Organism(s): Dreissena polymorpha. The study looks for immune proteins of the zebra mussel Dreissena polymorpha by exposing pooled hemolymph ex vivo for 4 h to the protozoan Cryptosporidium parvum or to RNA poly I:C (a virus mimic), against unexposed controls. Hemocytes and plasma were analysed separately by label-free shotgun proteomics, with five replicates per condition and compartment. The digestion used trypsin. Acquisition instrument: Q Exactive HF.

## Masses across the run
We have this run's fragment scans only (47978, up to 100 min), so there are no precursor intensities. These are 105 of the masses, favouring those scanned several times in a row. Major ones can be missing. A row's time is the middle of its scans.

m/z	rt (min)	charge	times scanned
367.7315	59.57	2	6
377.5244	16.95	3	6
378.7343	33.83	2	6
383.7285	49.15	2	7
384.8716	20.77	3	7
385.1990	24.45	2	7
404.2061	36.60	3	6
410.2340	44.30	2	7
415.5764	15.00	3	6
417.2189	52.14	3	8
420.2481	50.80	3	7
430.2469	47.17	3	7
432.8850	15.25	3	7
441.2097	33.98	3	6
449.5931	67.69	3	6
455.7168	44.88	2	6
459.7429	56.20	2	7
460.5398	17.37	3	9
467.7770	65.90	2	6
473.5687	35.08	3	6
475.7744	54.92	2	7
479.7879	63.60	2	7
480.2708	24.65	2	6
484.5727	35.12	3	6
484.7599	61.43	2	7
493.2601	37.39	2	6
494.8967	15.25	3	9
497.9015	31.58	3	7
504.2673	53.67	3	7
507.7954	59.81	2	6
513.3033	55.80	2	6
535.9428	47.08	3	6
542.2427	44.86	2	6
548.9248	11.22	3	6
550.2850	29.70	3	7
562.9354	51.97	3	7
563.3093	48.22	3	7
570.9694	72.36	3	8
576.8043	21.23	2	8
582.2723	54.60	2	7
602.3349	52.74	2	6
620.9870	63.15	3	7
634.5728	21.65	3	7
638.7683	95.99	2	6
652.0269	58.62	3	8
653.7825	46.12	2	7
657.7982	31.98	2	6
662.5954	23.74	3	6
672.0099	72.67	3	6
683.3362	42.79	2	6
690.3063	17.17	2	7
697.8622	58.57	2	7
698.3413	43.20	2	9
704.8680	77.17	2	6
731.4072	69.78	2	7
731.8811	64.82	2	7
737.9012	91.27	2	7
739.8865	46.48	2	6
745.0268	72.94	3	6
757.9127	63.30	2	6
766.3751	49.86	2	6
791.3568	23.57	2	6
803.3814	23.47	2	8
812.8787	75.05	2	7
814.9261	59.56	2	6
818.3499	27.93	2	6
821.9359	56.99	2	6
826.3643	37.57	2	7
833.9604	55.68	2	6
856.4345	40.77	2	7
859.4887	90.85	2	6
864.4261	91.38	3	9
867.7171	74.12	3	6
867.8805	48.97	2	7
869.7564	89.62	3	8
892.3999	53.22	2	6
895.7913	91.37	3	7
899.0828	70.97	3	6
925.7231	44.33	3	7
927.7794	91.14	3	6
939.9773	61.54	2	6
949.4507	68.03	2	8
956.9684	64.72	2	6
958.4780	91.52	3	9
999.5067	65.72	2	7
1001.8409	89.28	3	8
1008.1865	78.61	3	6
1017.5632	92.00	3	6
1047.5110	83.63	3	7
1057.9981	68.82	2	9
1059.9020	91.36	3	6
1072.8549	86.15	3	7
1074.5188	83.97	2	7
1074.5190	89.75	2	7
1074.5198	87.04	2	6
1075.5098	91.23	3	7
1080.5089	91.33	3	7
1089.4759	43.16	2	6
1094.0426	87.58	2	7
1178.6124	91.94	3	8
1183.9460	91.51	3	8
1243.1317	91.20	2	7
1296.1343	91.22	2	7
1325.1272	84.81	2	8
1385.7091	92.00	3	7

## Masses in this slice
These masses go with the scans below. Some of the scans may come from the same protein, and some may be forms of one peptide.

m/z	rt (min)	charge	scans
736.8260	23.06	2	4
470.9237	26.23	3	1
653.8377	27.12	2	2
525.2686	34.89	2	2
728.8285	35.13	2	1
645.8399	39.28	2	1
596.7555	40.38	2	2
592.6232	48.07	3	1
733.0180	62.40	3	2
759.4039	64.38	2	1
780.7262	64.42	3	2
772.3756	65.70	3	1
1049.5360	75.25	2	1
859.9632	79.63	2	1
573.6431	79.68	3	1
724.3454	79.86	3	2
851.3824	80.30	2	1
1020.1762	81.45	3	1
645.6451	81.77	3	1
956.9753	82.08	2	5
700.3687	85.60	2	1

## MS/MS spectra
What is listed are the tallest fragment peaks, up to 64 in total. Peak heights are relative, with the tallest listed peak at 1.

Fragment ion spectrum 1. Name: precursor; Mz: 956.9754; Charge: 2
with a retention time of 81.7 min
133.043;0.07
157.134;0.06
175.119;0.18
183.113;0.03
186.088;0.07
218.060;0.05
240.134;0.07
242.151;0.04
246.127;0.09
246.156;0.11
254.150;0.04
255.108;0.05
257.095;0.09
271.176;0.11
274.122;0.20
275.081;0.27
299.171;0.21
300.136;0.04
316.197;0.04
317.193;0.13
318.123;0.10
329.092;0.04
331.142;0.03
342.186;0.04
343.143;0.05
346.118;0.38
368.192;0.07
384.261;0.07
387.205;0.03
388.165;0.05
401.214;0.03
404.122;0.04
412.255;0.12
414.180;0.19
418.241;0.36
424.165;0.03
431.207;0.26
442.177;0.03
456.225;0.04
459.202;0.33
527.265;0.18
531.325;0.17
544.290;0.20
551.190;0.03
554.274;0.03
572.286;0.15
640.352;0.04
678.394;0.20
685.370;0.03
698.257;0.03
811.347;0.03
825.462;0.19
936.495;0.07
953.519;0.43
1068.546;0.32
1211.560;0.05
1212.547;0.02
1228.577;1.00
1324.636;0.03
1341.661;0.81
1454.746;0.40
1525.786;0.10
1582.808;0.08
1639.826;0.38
Annotated peaks:
* 175.12 = y1
* 246.16 = y2
* 317.19 = y3
* 418.24 = y4
* 531.33 = y5
* 678.39 = y6
* 825.46 = y7
* 953.52 = y8
* 1068.55 = y9
* 1228.58 = y10
* 1341.66 = y11
* 1454.75 = y12
* 1525.79 = y13
* 1582.81 = y14
* 1639.83 = y15
* 274.12 = b2
* 331.14 = b3
* 388.17 = b4
* 459.20 = b5
* 572.29 = b6
* 685.37 = b7
* 401.21 = y4-NH3
* 936.50 = y8-NH3
* 1211.56 = y10-NH3
* 1324.64 = y11-NH3
* 554.27 = b6-H2O
* 246.13 = a2
* 431.21 = a5
* 544.29 = a6
* 186.09 = int(GGA)
* 218.06 = int(C[+57.0215]G)
* 242.15 = int(GAL)
* 275.08 = int(C[+57.0215]GG)
* 299.17 = int(GGAL)
* 346.12 = int(C[+57.0215]GGA)
* 387.21 = int(LLC[+57.0215])
* 404.12 = int(C[+57.0215]DQ)
* 551.19 = int(C[+57.0215]DQF)
* 133.04 = imm(C(cam))
ID: LC[+57.0215]GGALLC[+57.0215]DQFFITAAR (prob. 0.99)
Source protein: C3/C5 convertase (DPMN_149684, A0A9D4J5J2)

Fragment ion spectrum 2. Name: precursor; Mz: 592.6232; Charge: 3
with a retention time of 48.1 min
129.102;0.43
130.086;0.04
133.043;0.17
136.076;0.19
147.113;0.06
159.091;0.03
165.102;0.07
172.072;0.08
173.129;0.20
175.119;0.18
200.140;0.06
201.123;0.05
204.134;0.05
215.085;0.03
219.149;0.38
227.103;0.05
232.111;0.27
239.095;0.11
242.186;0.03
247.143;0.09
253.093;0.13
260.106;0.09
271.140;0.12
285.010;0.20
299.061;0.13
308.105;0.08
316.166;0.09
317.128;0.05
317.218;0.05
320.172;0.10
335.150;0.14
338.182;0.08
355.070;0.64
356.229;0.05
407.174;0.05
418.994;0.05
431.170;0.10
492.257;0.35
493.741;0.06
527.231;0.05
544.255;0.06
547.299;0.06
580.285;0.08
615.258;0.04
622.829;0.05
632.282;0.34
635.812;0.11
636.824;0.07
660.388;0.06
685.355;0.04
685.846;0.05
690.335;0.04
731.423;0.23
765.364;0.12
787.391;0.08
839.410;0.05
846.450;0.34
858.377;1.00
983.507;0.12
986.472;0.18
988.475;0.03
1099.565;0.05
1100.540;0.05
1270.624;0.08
Annotated peaks:
* 175.12 = y1
* 335.15 = y2
* 632.28 = y5
* 858.38 = y7
* 986.47 = y8
* 493.74 = y8++
* 1099.57 = y9
* 1270.62 = y11
* 635.81 = y11++
* 685.36 = y12++
* 765.36 = y13++
* 247.14 = b2
* 407.17 = b3
* 615.26 = y5-NH3
* 219.15 = a2
* 271.14 = int(VGN)
* 317.13 = int(C[+57.0215]VG)
* 356.23 = int(NIK)
* 431.17 = int(C[+57.0215]VGN)
* 133.04 = imm(C(cam))
ID: VFC[+57.0215]VGNIKPEPAEC[+57.0215]R (prob. 0.99)
Source protein: C3/C5 convertase (DPMN_149684, A0A9D4J5J2)

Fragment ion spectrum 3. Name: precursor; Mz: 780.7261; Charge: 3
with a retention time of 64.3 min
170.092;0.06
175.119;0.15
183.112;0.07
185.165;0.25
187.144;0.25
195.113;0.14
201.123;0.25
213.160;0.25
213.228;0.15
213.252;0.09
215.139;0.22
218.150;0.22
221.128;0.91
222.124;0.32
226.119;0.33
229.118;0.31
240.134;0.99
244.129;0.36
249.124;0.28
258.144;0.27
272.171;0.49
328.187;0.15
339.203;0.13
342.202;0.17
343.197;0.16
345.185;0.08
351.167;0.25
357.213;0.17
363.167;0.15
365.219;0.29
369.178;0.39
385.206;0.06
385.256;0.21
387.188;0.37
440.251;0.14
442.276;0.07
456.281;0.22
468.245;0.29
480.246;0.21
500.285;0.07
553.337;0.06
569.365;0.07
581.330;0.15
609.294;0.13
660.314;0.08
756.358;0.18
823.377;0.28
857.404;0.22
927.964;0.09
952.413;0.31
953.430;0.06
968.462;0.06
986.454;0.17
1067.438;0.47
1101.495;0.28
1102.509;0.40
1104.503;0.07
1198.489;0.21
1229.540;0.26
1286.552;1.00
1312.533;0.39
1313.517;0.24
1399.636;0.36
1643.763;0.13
Annotated peaks:
* 218.15 = y2
* 365.22 = y3
* 183.11 = y3++
* 480.25 = y4
* 609.29 = y5
* 756.36 = y6
* 857.40 = y7
* 986.45 = y8
* 1101.50 = y9
* 1229.54 = y11
* 1286.55 = y12
* 1399.64 = y13
* 927.96 = y17++
* 258.14 = b2
* 387.19 = b3
* 201.12 = y2-NH3
* 240.13 = b2-H2O
* 369.18 = b3-H2O
* 468.25 = b4-H2O
* 581.33 = b5-H2O
* 328.19 = int(IVD)
* 339.20 = int(KEV-H2O)
* 342.20 = int(EVI)
* 343.20 = int(VDK)
* 357.21 = int(KEV)
* 456.28 = int(IVDK)
ID: EKEVIVDKIGGADETFEDFAK (prob. 0.99)
Source protein: ADF-H domain-containing protein (DPMN_093834, A0A9D4R1D6)

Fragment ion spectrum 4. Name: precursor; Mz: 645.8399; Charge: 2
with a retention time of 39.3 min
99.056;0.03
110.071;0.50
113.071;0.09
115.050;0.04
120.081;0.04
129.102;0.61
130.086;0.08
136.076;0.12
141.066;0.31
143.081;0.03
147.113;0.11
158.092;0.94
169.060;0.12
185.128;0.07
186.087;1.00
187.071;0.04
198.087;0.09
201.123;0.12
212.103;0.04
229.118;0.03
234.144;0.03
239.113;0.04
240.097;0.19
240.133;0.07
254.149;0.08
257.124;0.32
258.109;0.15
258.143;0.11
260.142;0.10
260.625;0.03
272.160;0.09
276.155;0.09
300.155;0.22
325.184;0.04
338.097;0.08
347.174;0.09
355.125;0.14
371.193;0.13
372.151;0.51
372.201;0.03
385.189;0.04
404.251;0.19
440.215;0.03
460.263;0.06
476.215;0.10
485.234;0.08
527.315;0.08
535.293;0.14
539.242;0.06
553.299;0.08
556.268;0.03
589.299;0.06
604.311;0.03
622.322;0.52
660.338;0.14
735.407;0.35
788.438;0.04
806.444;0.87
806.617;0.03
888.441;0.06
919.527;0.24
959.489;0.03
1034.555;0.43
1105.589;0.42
Annotated peaks:
* 147.11 = y1
* 276.16 = y2
* 404.25 = y3
* 535.29 = y4
* 622.32 = y5
* 735.41 = y6
* 806.44 = y7
* 919.53 = y8
* 460.26 = y8++
* 1034.56 = y9
* 1105.59 = y10
* 553.30 = y10++
* 186.09 = b2
* 257.12 = b3
* 372.15 = b4
* 485.23 = b5
* 556.27 = b6
* 129.10 = y1-H2O
* 130.09 = y1-NH3
* 258.14 = y2-H2O
* 604.31 = y5-H2O
* 788.44 = y7-H2O
* 169.06 = b2-NH3
* 239.11 = b3-H2O
* 240.10 = b3-NH3
* 355.13 = b4-NH3
* 539.24 = b6-NH3
* 158.09 = a2
* 143.08 = int(AA)
* 185.13 = int(IA)
* 187.07 = int(AD)
* 201.12 = int(IS)
* 229.12 = int(DI)
* 254.15 = int(AIS-H2O)
* 258.11 = int(AAD)
* 260.14 = int(MK)
* 272.16 = int(AIS)
* 300.16 = int(ADI)
* 347.17 = int(SMK)
* 371.19 = int(AADI)
* 476.22 = int(SMKE)
ID: NAADIAISMKEK (prob. 0.99)
Source protein: C3/C5 convertase (DPMN_149684, A0A9D4J5J2)

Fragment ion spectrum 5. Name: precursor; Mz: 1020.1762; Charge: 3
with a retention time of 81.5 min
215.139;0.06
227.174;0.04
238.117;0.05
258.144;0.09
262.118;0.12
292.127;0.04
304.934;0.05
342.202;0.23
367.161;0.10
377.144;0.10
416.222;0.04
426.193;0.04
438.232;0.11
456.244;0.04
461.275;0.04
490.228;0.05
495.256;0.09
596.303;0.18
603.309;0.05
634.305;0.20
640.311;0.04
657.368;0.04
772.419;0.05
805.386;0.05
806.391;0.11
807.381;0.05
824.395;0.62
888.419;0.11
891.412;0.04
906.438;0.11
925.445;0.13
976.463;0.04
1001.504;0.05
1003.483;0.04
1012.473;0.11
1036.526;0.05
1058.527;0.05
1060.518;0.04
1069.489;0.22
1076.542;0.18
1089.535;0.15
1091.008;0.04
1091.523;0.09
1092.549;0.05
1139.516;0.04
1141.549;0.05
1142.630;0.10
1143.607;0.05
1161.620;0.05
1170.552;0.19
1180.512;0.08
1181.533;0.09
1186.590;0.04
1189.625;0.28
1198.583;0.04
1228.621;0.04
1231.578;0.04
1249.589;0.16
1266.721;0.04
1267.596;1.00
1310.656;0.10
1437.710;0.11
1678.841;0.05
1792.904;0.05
Annotated peaks:
* 438.23 = y3
* 596.30 = y5
* 824.40 = y7
* 925.45 = y8
* 1012.47 = y9
* 1069.49 = y10
* 1170.55 = y11
* 1267.60 = y12
* 634.31 = y12++
* 1437.71 = y14
* 1228.62 = y23++
* 227.17 = b2
* 342.20 = b3
* 603.31 = b5
* 1678.84 = b15
* 258.14 = y2-NH3
* 806.39 = y7-H2O
* 807.38 = y7-NH3
* 1249.59 = y12-H2O
* 1036.53 = y19-H2O++
* 1058.53 = b20-H2O++
* 215.14 = int(TL)
* 262.12 = int(FN)
* 292.13 = int(YQ)
* 367.16 = int(PGPD)
* 377.14 = int(DFN)
* 490.23 = int(LDFN)
* 495.26 = int(PGPDK)
ID: ILDFNPGPDKYFTLGLPTGSTPMGTYQK (prob. 0.90)
Source protein: Glucosamine-6-phosphate isomerase (DPMN_115620, A0A9D4QTI7)

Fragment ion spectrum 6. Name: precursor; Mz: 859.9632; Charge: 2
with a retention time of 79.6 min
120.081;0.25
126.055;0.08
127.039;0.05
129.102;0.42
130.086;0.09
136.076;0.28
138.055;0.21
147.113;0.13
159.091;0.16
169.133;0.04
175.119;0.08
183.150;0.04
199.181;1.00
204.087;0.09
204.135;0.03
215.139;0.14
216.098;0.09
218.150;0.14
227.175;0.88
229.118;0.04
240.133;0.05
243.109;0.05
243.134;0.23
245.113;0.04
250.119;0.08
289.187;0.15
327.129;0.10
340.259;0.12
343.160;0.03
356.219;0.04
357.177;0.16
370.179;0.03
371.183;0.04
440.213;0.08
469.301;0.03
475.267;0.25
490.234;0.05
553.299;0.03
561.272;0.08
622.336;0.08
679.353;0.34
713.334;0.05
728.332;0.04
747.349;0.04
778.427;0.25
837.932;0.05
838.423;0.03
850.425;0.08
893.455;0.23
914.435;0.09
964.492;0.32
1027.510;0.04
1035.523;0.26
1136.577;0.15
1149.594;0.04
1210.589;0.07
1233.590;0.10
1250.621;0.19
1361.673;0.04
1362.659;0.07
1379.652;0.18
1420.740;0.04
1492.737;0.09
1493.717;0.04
Annotated peaks:
* 147.11 = y1
* 218.15 = y2
* 289.19 = y3
* 475.27 = y4
* 622.34 = y5
* 679.35 = y6
* 778.43 = y7
* 893.46 = y8
* 964.49 = y9
* 1035.52 = y10
* 1136.58 = y11
* 1250.62 = y12
* 1379.65 = y13
* 1492.74 = y14
* 227.18 = b2
* 340.26 = b3
* 469.30 = b4
* 129.10 = y1-H2O
* 130.09 = y1-NH3
* 1233.59 = y12-NH3
* 199.18 = a2
* 215.14 = int(IE-CO)
* 216.10 = int(NT)
* 243.13 = int(IE)
* 343.16 = int(ADVG)
* 356.22 = int(IIE)
* 357.18 = int(IEN)
* 120.08 = imm(F)
* 159.09 = imm(W)
ID: LIIENTAADVGFWAAK (prob. 0.99)
Source protein: Glucosamine-6-phosphate isomerase (DPMN_115620, A0A9D4QTI7)

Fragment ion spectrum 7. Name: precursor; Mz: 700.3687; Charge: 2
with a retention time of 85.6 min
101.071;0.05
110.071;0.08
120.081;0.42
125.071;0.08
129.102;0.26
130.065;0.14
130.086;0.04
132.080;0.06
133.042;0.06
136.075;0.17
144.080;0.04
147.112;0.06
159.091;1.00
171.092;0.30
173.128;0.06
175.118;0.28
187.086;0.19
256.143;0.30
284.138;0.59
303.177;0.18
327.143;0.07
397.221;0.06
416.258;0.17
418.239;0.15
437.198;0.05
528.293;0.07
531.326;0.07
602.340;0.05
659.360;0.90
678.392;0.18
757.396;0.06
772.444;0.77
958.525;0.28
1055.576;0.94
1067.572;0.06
Annotated peaks:
* 175.12 = y1
* 303.18 = y3
* 416.26 = y4
* 602.34 = y5
* 659.36 = y6
* 772.44 = y7
* 958.53 = y8
* 1055.58 = y9
* 528.29 = y9++
* 327.14 = b3-H2O
* 256.14 = int(WP-CO)
* 284.14 = int(WP)
* 397.22 = int(PWI)
* 159.09 = imm(W)
ID: GTWPWIGWIGAR (prob. 0.99)
Source protein: a variant or close relative of C3/C5 convertase (DPMN_149684, A0A9D4J5J2)

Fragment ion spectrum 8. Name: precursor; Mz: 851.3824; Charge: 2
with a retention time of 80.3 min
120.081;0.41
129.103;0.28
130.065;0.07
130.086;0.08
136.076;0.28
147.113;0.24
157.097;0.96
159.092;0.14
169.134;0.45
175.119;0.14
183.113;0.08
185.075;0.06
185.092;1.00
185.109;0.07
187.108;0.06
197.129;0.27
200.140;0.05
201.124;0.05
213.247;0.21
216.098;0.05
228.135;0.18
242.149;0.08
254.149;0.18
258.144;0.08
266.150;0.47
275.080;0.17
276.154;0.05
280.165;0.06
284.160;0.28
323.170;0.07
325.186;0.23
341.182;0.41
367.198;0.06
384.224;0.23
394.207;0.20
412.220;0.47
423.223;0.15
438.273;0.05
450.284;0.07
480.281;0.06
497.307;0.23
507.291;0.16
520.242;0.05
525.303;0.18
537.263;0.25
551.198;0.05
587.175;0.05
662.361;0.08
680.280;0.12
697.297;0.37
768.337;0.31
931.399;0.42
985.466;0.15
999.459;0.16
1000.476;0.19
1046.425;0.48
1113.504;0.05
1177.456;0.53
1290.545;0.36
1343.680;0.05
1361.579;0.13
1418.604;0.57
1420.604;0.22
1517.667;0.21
Annotated peaks:
* 147.11 = y1
* 276.15 = y2
* 423.22 = y3
* 537.26 = y4
* 697.30 = y5
* 768.34 = y6
* 931.40 = y7
* 1046.43 = y8
* 1177.46 = y9
* 1290.55 = y10
* 1361.58 = y11
* 1418.60 = y12
* 1517.67 = y13
* 185.09 = b2
* 284.16 = b3
* 341.18 = b4
* 412.22 = b5
* 525.30 = b6
* 129.10 = y1-H2O
* 130.09 = y1-NH3
* 258.14 = y2-H2O
* 520.24 = y4-NH3
* 680.28 = y5-NH3
* 266.15 = b3-H2O
* 323.17 = b4-H2O
* 394.21 = b5-H2O
* 507.29 = b6-H2O
* 157.10 = a2
* 384.22 = a5
* 497.31 = a6
* 169.13 = int(PV-CO)
* 197.13 = int(PV)
* 228.14 = int(VGA)
* 242.15 = int(GAL)
* 254.15 = int(PVG)
* 275.08 = int(C[+57.0215]N)
* 325.19 = int(PVGA)
* 438.27 = int(PVGAL)
* 120.08 = imm(F)
* 136.08 = imm(Y)
ID: SPVGALMDYAC[+57.0215]NFEK (prob. 0.75)

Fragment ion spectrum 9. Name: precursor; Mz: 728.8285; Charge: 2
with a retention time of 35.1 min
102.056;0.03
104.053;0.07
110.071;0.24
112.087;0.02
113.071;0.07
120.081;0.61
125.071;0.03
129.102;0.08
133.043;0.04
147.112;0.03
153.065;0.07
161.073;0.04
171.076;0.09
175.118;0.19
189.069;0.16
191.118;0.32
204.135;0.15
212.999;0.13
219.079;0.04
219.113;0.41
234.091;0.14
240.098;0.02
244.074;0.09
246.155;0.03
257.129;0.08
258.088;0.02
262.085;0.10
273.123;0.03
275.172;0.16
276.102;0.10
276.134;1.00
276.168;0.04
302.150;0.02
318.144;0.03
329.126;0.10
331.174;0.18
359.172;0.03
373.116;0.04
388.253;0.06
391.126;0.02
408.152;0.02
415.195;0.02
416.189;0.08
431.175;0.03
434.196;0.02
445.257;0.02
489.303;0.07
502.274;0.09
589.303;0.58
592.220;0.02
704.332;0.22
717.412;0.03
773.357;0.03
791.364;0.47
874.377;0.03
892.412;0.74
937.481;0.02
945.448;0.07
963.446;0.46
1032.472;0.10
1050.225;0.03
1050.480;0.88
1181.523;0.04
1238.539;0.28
Annotated peaks:
* 175.12 = y1
* 246.16 = y2
* 445.26 = y4
* 502.27 = y5
* 589.30 = y6
* 704.33 = y7
* 791.36 = y8
* 892.41 = y9
* 963.45 = y10
* 1050.48 = y11
* 1181.52 = y12
* 1238.54 = y13
* 219.11 = b2
* 276.13 = b3
* 773.36 = y8-H2O
* 945.45 = y10-H2O
* 1032.47 = y11-H2O
* 191.12 = a2
* 161.07 = int(GM-CO)
* 189.07 = int(GM)
* 219.08 = int(MS)
* 276.10 = int(GMS)
* 104.05 = imm(M)
* 112.09 = imm(R-NH3)
* 120.08 = imm(F)
ID: FAGMSATSDSGAQAR (prob. 0.99)
Source protein: C3/C5 convertase (DPMN_149684, A0A9D4J5J2)
Probably mixed in: C[+57.0215]TEQAM[+15.9949]EVTLAGK/2 at m/z 727.34, with y1 147.11, y2 204.14, b2 262.09, y3 275.17, y4 388.25, b3 391.13, y5 489.30, y7 717.41

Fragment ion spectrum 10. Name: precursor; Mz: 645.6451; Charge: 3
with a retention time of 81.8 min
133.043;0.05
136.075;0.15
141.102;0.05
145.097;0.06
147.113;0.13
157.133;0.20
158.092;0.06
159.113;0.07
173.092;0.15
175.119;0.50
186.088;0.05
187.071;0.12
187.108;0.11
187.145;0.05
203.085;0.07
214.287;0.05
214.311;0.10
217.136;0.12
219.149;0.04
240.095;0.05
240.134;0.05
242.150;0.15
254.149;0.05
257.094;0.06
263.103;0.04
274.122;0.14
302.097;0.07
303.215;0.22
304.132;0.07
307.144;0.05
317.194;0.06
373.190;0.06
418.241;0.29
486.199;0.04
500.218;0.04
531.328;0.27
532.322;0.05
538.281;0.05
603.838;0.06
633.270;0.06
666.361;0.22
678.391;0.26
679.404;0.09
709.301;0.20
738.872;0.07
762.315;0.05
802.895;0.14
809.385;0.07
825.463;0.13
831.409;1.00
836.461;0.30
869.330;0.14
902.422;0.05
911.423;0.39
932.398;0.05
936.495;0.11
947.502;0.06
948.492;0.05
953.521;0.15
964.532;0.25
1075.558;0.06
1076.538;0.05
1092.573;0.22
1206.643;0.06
Compared with scan 1, this peptide measures about 21.98 Da heavier. The peaks in common include scan 1's b2, y1, y3, y4, y5, y6, y7 and y8.
Annotated peaks:
* 175.12 = y1
* 317.19 = y3
* 418.24 = y4
* 531.33 = y5
* 678.39 = y6
* 825.46 = y7
* 953.52 = y8
* 738.87 = y12++
* 802.90 = y14++
* 831.41 = y15++
* 911.42 = y16++
* 274.12 = b2
* 158.09 = y1-NH3
* 936.50 = y8-NH3
* 902.42 = y16-H2O++
* 145.10 = int(TA-CO)
* 173.09 = int(TA)
* 186.09 = int(GGA)
* 242.15 = int(GAL)
* 133.04 = imm(C(cam))
ID: LC[+57.0215]GGALLC[+57.0215]DQFFITAAR plus a sodium ion in place of a proton (+21.982 Da), site not determined (prob. 0.90)
Source protein: C3/C5 convertase (DPMN_149684, A0A9D4J5J2)

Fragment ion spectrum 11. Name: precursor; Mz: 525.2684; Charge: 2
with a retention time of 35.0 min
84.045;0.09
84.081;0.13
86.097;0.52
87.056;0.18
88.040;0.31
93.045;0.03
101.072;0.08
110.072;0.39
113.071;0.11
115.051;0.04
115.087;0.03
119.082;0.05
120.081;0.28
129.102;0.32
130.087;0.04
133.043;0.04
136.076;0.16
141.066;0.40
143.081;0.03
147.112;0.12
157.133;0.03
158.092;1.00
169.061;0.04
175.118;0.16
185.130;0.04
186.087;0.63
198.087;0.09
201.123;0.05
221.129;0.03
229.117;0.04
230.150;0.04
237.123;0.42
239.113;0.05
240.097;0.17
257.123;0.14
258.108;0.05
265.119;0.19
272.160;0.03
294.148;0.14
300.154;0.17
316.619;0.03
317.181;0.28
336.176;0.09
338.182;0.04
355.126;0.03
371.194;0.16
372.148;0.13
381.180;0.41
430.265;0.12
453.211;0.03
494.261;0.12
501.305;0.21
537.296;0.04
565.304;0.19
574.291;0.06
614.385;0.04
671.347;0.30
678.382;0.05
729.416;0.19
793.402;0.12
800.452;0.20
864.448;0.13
Relative to scan 4, this peptide measures about 241.14 Da lighter. The peaks in common include that scan's b2, b3, b4 and y1. Shifted by that mass: scan 4's y4 to 294.15 (y2 here), y5 to 381.18 (y3 here), y6 to 494.26 (y4 here), y7 to 565.30 (y5 here), y8 to 678.38 (y6 here).
Annotated peaks:
* 147.11 = y1
* 294.15 = y2
* 381.18 = y3
* 494.26 = y4
* 565.30 = y5
* 678.38 = y6
* 793.40 = y7
* 864.45 = y8
* 186.09 = b2
* 257.12 = b3
* 372.15 = b4
* 129.10 = y1-H2O
* 130.09 = y1-NH3
* 230.15 = y2-CH4SO
* 317.18 = y3-CH4SO
* 430.27 = y4-CH4SO
* 501.31 = y5-CH4SO
* 614.39 = y6-CH4SO
* 729.42 = y7-CH4SO
* 800.45 = y8-CH4SO
* 169.06 = b2-NH3
* 239.11 = b3-H2O
* 240.10 = b3-NH3
* 355.13 = b4-NH3
* 87.06 = a1
* 158.09 = a2
* 115.09 = int(AA-CO)
* 143.08 = int(AA)
* 157.13 = int(IA-CO)
* 185.13 = int(IA)
* 201.12 = int(IS)
* 229.12 = int(DI)
* 258.11 = int(AAD)
* 272.16 = int(AIS)
* 300.15 = int(ADI)
* 371.19 = int(AADI)
* 84.08 = imm(K-NH3)
* 86.10 = imm(L/I)
* 88.04 = imm(D)
ID: NAADIAISM[+15.9949]K (prob. 0.99)
Source protein: C3/C5 convertase (DPMN_149684, A0A9D4J5J2)

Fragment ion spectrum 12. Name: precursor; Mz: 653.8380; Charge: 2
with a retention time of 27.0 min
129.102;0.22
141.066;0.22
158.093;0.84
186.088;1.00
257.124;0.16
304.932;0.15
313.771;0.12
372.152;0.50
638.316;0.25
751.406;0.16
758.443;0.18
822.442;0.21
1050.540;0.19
Relative to scan 4, the neutral mass is about 16.00 Da heavier. Shared peaks include scan 4's b2, b3 and b4. Moved by the same mass: that scan's y5 to 638.32, y6 to 751.41, y7 to 822.44, y9 to 1050.54.
Annotated peaks:
* 638.32 = y5
* 751.41 = y6
* 822.44 = y7
* 1050.54 = y9
* 186.09 = b2
* 257.12 = b3
* 372.15 = b4
* 129.10 = y1-H2O
* 758.44 = y7-CH4SO
* 158.09 = a2
ID: NAADIAISM[+15.9949]KEK (prob. 0.99)
Source protein: C3/C5 convertase (DPMN_149684, A0A9D4J5J2)

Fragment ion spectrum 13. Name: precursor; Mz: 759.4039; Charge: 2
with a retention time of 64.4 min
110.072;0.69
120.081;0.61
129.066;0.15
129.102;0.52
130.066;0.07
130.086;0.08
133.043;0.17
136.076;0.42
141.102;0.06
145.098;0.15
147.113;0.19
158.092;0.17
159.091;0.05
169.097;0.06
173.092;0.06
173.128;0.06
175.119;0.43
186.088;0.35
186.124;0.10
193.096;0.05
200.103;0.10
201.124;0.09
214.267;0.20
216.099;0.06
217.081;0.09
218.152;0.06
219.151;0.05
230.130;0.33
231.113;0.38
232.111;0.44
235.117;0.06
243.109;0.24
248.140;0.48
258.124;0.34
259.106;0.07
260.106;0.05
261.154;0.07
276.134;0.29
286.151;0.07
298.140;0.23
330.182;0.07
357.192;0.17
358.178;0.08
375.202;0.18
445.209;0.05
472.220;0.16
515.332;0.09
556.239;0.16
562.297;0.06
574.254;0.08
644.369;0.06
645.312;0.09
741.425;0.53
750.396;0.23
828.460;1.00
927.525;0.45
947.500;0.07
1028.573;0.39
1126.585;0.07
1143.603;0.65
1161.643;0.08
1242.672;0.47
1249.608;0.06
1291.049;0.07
Annotated peaks:
* 175.12 = y1
* 515.33 = y4
* 644.37 = y5
* 741.43 = y6
* 828.46 = y7
* 927.53 = y8
* 1028.57 = y9
* 1143.60 = y10
* 1242.67 = y11
* 276.13 = b2
* 375.20 = b3
* 158.09 = y1-NH3
* 286.15 = y2-NH3
* 1126.59 = y10-NH3
* 258.12 = b2-H2O
* 259.11 = b2-NH3
* 357.19 = b3-H2O
* 358.18 = b3-NH3
* 472.22 = b4-H2O
* 574.25 = b5-NH3
* 248.14 = a2
* 750.40 = prec-H2O++
* 173.13 = int(TV-CO)
* 201.12 = int(TV)
* 217.08 = int(DT)
* 120.08 = imm(F)
ID: QFVDTVSPEVLQR (prob. 0.75)

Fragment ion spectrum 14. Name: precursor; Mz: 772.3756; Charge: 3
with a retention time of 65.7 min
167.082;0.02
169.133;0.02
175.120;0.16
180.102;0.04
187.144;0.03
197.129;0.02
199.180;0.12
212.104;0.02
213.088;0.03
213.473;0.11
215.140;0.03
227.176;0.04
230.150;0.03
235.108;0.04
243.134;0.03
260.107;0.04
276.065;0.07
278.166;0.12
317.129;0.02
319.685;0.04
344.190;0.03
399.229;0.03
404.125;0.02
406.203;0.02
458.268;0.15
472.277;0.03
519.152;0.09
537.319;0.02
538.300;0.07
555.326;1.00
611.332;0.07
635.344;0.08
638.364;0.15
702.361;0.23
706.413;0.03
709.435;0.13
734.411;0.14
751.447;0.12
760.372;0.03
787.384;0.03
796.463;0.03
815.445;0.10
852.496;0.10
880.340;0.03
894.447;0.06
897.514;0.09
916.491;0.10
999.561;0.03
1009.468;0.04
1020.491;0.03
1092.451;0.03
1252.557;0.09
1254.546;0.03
Annotated peaks:
* 175.12 = y1
* 458.27 = y4
* 555.33 = y5
* 278.17 = y5++
* 702.36 = y6
* 815.45 = y7
* 916.49 = y8
* 230.15 = b2
* 472.28 = b4
* 635.34 = b5
* 734.41 = b6
* 894.45 = b7
* 1009.47 = b8
* 1252.56 = b10
* 344.19 = y3-NH3
* 537.32 = y5-H2O
* 538.30 = y5-NH3
* 638.36 = y6-CH4SO
* 751.45 = y7-CH4SO
* 852.50 = y8-CH4SO
* 999.56 = y9-CH4SO
* 706.41 = a6
* 169.13 = int(PV-CO)
* 187.14 = int(TL-CO)
* 197.13 = int(PV)
* 215.14 = int(TL)
* 243.13 = int(LE)
* 260.11 = int(VC[+57.0215])
* 276.07 = int(C[+57.0215]D)
* 404.13 = int(C[+57.0215]DQ)
* 519.15 = int(C[+57.0215]DQD)
ID: KTLEYVC[+57.0215]DQDFTLM[+15.9949]PPVSR (prob. 0.99)
Source protein: C3/C5 convertase (DPMN_149684, A0A9D4J5J2)

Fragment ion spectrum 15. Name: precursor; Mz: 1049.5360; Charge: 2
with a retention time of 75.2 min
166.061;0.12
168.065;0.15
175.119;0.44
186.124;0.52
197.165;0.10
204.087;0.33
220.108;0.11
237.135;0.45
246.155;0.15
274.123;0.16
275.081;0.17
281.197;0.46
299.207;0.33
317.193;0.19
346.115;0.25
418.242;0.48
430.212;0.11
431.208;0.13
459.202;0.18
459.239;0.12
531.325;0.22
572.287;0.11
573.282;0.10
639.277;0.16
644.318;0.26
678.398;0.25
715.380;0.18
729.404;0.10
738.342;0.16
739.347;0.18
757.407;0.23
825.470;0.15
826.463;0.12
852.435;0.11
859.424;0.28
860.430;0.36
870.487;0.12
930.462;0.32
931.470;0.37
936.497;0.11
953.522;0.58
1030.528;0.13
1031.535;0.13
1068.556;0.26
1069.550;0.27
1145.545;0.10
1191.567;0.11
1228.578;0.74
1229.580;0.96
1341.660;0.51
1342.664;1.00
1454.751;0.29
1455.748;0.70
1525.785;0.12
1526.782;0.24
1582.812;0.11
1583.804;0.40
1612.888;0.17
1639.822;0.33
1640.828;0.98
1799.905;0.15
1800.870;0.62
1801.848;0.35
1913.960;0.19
Relative to scan 1, this peptide measures about 185.12 Da heavier. Shared peaks include that scan's y8, y9, y10, y11, y12, y13, y14 and y15. Shifted by that mass: scan 1's b2 to 459.24 (b4 here), b4 to 573.28 (b6 here), b5 to 644.32 (b7 here), b6 to 757.41 (b8 here), b7 to 870.49 (b9 here).
Annotated peaks:
* 175.12 = y1
* 246.16 = y2
* 317.19 = y3
* 418.24 = y4
* 531.33 = y5
* 678.40 = y6
* 825.47 = y7
* 953.52 = y8
* 1068.56 = y9
* 1228.58 = y10
* 1341.66 = y11
* 1454.75 = y12
* 1525.79 = y13
* 1582.81 = y14
* 1639.82 = y15
* 186.12 = b2
* 299.21 = b3
* 459.24 = b4
* 573.28 = b6
* 644.32 = b7
* 757.41 = b8
* 870.49 = b9
* 1030.53 = b10
* 1145.55 = b11
* 936.50 = y8-NH3
* 281.20 = b3-H2O
* 729.40 = a8
* 275.08 = int(C[+57.0215]GG)
* 1031.54 = b10 isotope
* 1069.55 = y9 isotope
* 1229.58 = y10 isotope
ID: GKLC[+57.0215]GGALLC[+57.0215]DQFFITAAR (prob. 0.99)
Source protein: C3/C5 convertase (DPMN_149684, A0A9D4J5J2)

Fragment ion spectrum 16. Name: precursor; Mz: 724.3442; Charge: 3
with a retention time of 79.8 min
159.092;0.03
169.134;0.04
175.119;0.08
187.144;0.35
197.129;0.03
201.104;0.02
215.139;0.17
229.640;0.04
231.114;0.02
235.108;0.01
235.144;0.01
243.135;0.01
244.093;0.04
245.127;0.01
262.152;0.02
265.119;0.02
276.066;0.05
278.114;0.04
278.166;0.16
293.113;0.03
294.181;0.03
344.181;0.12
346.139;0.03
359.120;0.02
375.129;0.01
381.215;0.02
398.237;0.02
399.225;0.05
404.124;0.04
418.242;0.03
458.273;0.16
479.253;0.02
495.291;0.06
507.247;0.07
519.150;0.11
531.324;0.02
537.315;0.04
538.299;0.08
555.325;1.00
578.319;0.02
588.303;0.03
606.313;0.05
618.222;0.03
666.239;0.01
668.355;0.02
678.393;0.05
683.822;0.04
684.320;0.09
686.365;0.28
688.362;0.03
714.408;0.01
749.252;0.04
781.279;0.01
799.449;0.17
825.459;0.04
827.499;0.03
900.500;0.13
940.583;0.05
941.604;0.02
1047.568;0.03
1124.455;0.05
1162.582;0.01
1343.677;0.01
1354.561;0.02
Against scan 14, the neutral mass is about 144.09 Da lighter. Recurring here: scan 14's y1, y4, y5 and y5++.
Annotated peaks:
* 175.12 = y1
* 262.15 = y2
* 458.27 = y4
* 229.64 = y4++
* 555.33 = y5
* 278.17 = y5++
* 686.37 = y6
* 799.45 = y7
* 900.50 = y8
* 1047.57 = y9
* 1162.58 = y10
* 215.14 = b2
* 344.18 = b3
* 507.25 = b4
* 606.31 = b5
* 1124.46 = b9
* 245.13 = y2-NH3
* 537.32 = y5-H2O
* 538.30 = y5-NH3
* 668.36 = y6-H2O
* 197.13 = b2-H2O
* 588.30 = b5-H2O
* 1354.56 = b11-H2O
* 187.14 = a2
* 479.25 = a4
* 578.32 = a5
* 243.14 = int(LE)
* 244.09 = int(DQ)
* 265.12 = int(EY-CO)
* 276.07 = int(C[+57.0215]D)
* 293.11 = int(EY)
* 294.18 = int(PPV)
* 359.12 = int(DQD)
* 381.22 = int(PPVS)
* 404.12 = int(C[+57.0215]DQ)
* 519.15 = int(C[+57.0215]DQD)
ID: TLEYVC[+57.0215]DQDFTLMPPVSR (prob. 0.99)
Source protein: C3/C5 convertase (DPMN_149684, A0A9D4J5J2)

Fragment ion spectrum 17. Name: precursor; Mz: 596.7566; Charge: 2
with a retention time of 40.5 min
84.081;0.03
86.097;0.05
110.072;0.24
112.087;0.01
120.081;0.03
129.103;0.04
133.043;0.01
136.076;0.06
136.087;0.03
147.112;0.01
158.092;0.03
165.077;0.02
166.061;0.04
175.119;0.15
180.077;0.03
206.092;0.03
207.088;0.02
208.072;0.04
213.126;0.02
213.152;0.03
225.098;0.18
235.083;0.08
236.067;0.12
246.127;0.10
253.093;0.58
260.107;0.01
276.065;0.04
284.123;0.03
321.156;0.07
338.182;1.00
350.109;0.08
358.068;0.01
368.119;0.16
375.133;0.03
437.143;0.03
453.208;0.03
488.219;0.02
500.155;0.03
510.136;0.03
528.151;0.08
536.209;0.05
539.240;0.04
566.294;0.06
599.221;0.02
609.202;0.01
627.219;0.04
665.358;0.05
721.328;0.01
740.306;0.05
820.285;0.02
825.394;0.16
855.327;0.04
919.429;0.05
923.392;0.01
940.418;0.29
Annotated peaks:
* 175.12 = y1
* 338.18 = y2
* 453.21 = y3
* 566.29 = y4
* 665.36 = y5
* 825.39 = y6
* 940.42 = y7
* 539.24 = y8++
* 253.09 = b2
* 368.12 = b3
* 528.15 = b4
* 627.22 = b5
* 740.31 = b6
* 855.33 = b7
* 158.09 = y1-NH3
* 321.16 = y2-NH3
* 923.39 = y7-NH3
* 235.08 = b2-H2O
* 350.11 = b3-H2O
* 510.14 = b4-H2O
* 609.20 = b5-H2O
* 225.10 = a2
* 500.16 = a4
* 599.22 = a5
* 260.11 = int(C[+57.0215]V)
* 276.07 = int(DC[+57.0215])
* 375.13 = int(DC[+57.0215]V)
* 488.22 = int(DC[+57.0215]VL)
* 86.10 = imm(L/I)
* 110.07 = imm(H)
* 112.09 = imm(R-NH3)
* 133.04 = imm(C(cam))
* 136.08 = imm(Y)
ID: DHDC[+57.0215]VLDYR (prob. 0.99)
Source protein: C3/C5 convertase (DPMN_149684, A0A9D4J5J2)

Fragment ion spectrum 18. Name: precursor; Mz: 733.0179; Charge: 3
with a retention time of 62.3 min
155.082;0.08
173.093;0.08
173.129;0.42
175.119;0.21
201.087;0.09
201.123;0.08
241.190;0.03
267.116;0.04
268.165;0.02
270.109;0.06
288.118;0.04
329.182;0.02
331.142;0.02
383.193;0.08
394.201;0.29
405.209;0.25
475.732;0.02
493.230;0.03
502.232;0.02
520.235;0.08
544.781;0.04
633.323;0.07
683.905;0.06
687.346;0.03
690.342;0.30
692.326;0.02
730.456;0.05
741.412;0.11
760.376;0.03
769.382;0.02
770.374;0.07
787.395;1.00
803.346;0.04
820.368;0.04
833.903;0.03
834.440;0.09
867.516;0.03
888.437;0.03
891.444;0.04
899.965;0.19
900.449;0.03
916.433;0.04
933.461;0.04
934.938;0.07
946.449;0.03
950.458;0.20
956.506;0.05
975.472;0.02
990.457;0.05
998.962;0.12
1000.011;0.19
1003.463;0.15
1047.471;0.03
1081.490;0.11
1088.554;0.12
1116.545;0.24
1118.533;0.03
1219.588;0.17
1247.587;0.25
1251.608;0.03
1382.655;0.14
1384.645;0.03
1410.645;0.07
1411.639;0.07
Annotated peaks:
* 175.12 = y1
* 405.21 = y3
* 520.24 = y4
* 633.32 = y5
* 690.34 = y6
* 787.40 = y7
* 394.20 = y7++
* 950.46 = y8
* 475.73 = y8++
* 1081.49 = y9
* 1251.61 = y11
* 1411.64 = y12
* 833.90 = y14++
* 934.94 = y16++
* 998.96 = y17++
* 201.12 = b2
* 329.18 = b3
* 687.35 = b6
* 946.45 = b8
* 1003.46 = b9
* 502.23 = b9++
* 1116.55 = b10
* 1247.59 = b11
* 1410.65 = b12
* 770.37 = y7-NH3
* 990.46 = y17-NH3++
* 769.38 = b7-NH3
* 493.23 = b9-H2O++
* 173.13 = a2
* 975.47 = a9
* 1088.55 = a10
* 1219.59 = a11
* 1382.66 = a12
* 155.08 = int(PG)
* 268.17 = int(PGL)
* 331.14 = int(C[+57.0215]GL)
* 383.19 = int(PGLD)
ID: SIQSDRVC[+57.0215]GLMYPGLDTER (prob. 0.99)
Source protein: C3/C5 convertase (DPMN_149684, A0A9D4J5J2)

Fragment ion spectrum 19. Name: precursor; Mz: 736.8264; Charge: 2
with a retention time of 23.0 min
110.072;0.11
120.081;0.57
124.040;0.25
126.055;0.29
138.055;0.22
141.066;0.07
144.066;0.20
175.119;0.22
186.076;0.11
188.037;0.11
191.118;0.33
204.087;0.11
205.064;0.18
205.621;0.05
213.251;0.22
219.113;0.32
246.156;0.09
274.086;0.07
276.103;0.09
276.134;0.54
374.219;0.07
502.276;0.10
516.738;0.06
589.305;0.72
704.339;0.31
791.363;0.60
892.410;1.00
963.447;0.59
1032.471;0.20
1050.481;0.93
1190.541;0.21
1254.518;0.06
Relative to scan 9, the neutral mass is about 16.00 Da heavier. Recurring here: that scan's y2, y5, y6, y7, y8, y9, y10 and y11.
Annotated peaks:
* 175.12 = y1
* 246.16 = y2
* 374.22 = y3
* 502.28 = y5
* 589.31 = y6
* 704.34 = y7
* 791.36 = y8
* 892.41 = y9
* 963.45 = y10
* 1050.48 = y11
* 219.11 = b2
* 276.13 = b3
* 1032.47 = y11-H2O
* 516.74 = y11-H2O++
* 1190.54 = y13-CH4SO
* 191.12 = a2
* 205.06 = int(GM[+15.9949])
* 276.10 = int(AGM[+15.9949])
* 120.08 = imm(F)
ID: FAGM[+15.9949]SATSDSGAQAR (prob. 0.99)
Source protein: C3/C5 convertase (DPMN_149684, A0A9D4J5J2)

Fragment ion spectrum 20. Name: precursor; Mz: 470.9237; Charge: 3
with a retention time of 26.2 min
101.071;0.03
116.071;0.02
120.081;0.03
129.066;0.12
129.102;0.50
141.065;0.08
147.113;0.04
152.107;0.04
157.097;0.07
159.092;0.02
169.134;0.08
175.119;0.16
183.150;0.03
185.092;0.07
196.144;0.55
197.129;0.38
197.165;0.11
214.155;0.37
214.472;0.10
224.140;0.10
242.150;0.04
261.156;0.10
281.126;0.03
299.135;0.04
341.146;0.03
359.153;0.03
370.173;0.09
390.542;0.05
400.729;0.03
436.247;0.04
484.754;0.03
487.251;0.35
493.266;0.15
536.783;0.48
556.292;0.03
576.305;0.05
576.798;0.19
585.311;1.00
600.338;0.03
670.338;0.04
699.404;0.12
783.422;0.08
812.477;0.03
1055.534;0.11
Annotated peaks:
* 175.12 = y1
* 400.73 = y6++
* 436.25 = y7++
* 493.27 = y8++
* 536.78 = y9++
* 585.31 = y10++
* 390.54 = y10+++
* 242.15 = b2
* 556.29 = y4-NH3
* 670.34 = y5-NH3
* 783.42 = y6-NH3
* 484.75 = y8-NH3++
* 1055.53 = y9-NH3
* 576.31 = y10-H2O++
* 576.80 = y10-NH3++
* 224.14 = b2-H2O
* 101.07 = a1
* 214.16 = a2
* 157.10 = int(PS-CO)
* 185.09 = int(PS)
* 281.13 = int(PSN-H2O)
* 299.14 = int(PSN)
* 370.17 = int(PSNA)
ID: QLPSNALNQNRR (prob. 0.99)
Source protein: C3/C5 convertase (DPMN_149684, A0A9D4J5J2)

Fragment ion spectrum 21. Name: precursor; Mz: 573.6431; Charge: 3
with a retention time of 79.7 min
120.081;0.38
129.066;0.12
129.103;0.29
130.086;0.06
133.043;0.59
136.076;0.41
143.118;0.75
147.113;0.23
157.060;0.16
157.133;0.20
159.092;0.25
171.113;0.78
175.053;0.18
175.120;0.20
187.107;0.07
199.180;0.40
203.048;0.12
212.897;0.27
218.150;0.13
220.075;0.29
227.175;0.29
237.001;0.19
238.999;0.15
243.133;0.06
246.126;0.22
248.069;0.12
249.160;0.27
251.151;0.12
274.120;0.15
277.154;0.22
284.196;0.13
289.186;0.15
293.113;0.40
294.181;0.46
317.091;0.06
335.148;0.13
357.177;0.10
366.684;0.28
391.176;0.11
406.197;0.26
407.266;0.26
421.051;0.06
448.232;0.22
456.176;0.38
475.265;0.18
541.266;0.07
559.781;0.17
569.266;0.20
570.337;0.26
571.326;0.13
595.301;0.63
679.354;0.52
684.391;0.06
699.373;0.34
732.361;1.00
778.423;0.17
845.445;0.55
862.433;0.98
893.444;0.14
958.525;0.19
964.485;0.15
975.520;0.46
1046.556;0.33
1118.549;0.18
The same neutral mass as scan 6, at another charge and at about the same time. Shared peaks include that scan's y1, y2, y3, y4, y6, y7, y8 and y9.
Annotated peaks:
* 147.11 = y1
* 218.15 = y2
* 289.19 = y3
* 475.27 = y4
* 679.35 = y6
* 778.42 = y7
* 893.44 = y8
* 964.49 = y9
* 227.18 = b2
* 684.39 = b6
* 129.10 = y1-H2O
* 130.09 = y1-NH3
* 1118.55 = y11-H2O
* 559.78 = y11-H2O++
* 199.18 = a2
* 120.08 = imm(F)
* 159.09 = imm(W)
ID: LIIENTAADVGFWAAK (prob. 0.99)
Source protein: Glucosamine-6-phosphate isomerase (DPMN_115620, A0A9D4QTI7)

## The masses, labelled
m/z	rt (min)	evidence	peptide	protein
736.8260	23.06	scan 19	FAGM[+15.9949]SATSDSGAQAR	C3/C5 convertase (A0A9D4J5J2)
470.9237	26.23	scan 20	QLPSNALNQNRR	C3/C5 convertase (A0A9D4J5J2)
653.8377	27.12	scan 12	NAADIAISM[+15.9949]KEK	C3/C5 convertase (A0A9D4J5J2)
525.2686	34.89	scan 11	NAADIAISM[+15.9949]K	C3/C5 convertase (A0A9D4J5J2)
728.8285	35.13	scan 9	FAGMSATSDSGAQAR	C3/C5 convertase (A0A9D4J5J2)
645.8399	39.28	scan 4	NAADIAISMKEK	C3/C5 convertase (A0A9D4J5J2)
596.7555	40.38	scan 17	DHDC[+57.0215]VLDYR	C3/C5 convertase (A0A9D4J5J2)
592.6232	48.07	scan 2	VFC[+57.0215]VGNIKPEPAEC[+57.0215]R	C3/C5 convertase (A0A9D4J5J2)
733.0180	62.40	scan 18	SIQSDRVC[+57.0215]GLMYPGLDTER	C3/C5 convertase (A0A9D4J5J2)
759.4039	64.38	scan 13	QFVDTVSPEVLQR (uncertain)	-
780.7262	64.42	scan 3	EKEVIVDKIGGADETFEDFAK	ADF-H domain-containing protein (A0A9D4R1D6)
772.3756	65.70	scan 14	KTLEYVC[+57.0215]DQDFTLM[+15.9949]PPVSR	C3/C5 convertase (A0A9D4J5J2)
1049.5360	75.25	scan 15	GKLC[+57.0215]GGALLC[+57.0215]DQFFITAAR	C3/C5 convertase (A0A9D4J5J2)
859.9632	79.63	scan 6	LIIENTAADVGFWAAK	Glucosamine-6-phosphate isomerase (A0A9D4QTI7)
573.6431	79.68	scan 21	LIIENTAADVGFWAAK	Glucosamine-6-phosphate isomerase (A0A9D4QTI7)
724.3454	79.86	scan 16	TLEYVC[+57.0215]DQDFTLMPPVSR	C3/C5 convertase (A0A9D4J5J2)
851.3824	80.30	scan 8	SPVGALMDYAC[+57.0215]NFEK (uncertain)	-
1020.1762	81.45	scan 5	ILDFNPGPDKYFTLGLPTGSTPMGTYQK	Glucosamine-6-phosphate isomerase (A0A9D4QTI7)
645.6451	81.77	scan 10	LC[+57.0215]GGALLC[+57.0215]DQFFITAAR + a sodium ion in place of a proton (+21.982 Da) (site open)	C3/C5 convertase (A0A9D4J5J2)
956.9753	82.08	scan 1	LC[+57.0215]GGALLC[+57.0215]DQFFITAAR	C3/C5 convertase (A0A9D4J5J2)
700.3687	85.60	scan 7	GTWPWIGWIGAR	a variant or close relative of C3/C5 convertase (A0A9D4J5J2)

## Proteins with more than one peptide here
- Scans 1, 2, 4, 7, 9, 10, 11, 12, 14, 15, 16, 17, 18, 19 and 20: 12 peptides of C3/C5 convertase (DPMN_149684, A0A9D4J5J2) or of its close relatives.
- Scans 5, 6 and 21: 2 peptides of Glucosamine-6-phosphate isomerase (DPMN_115620, A0A9D4QTI7). These scans cover residues 3-18 and 24-51 of its 270 residues.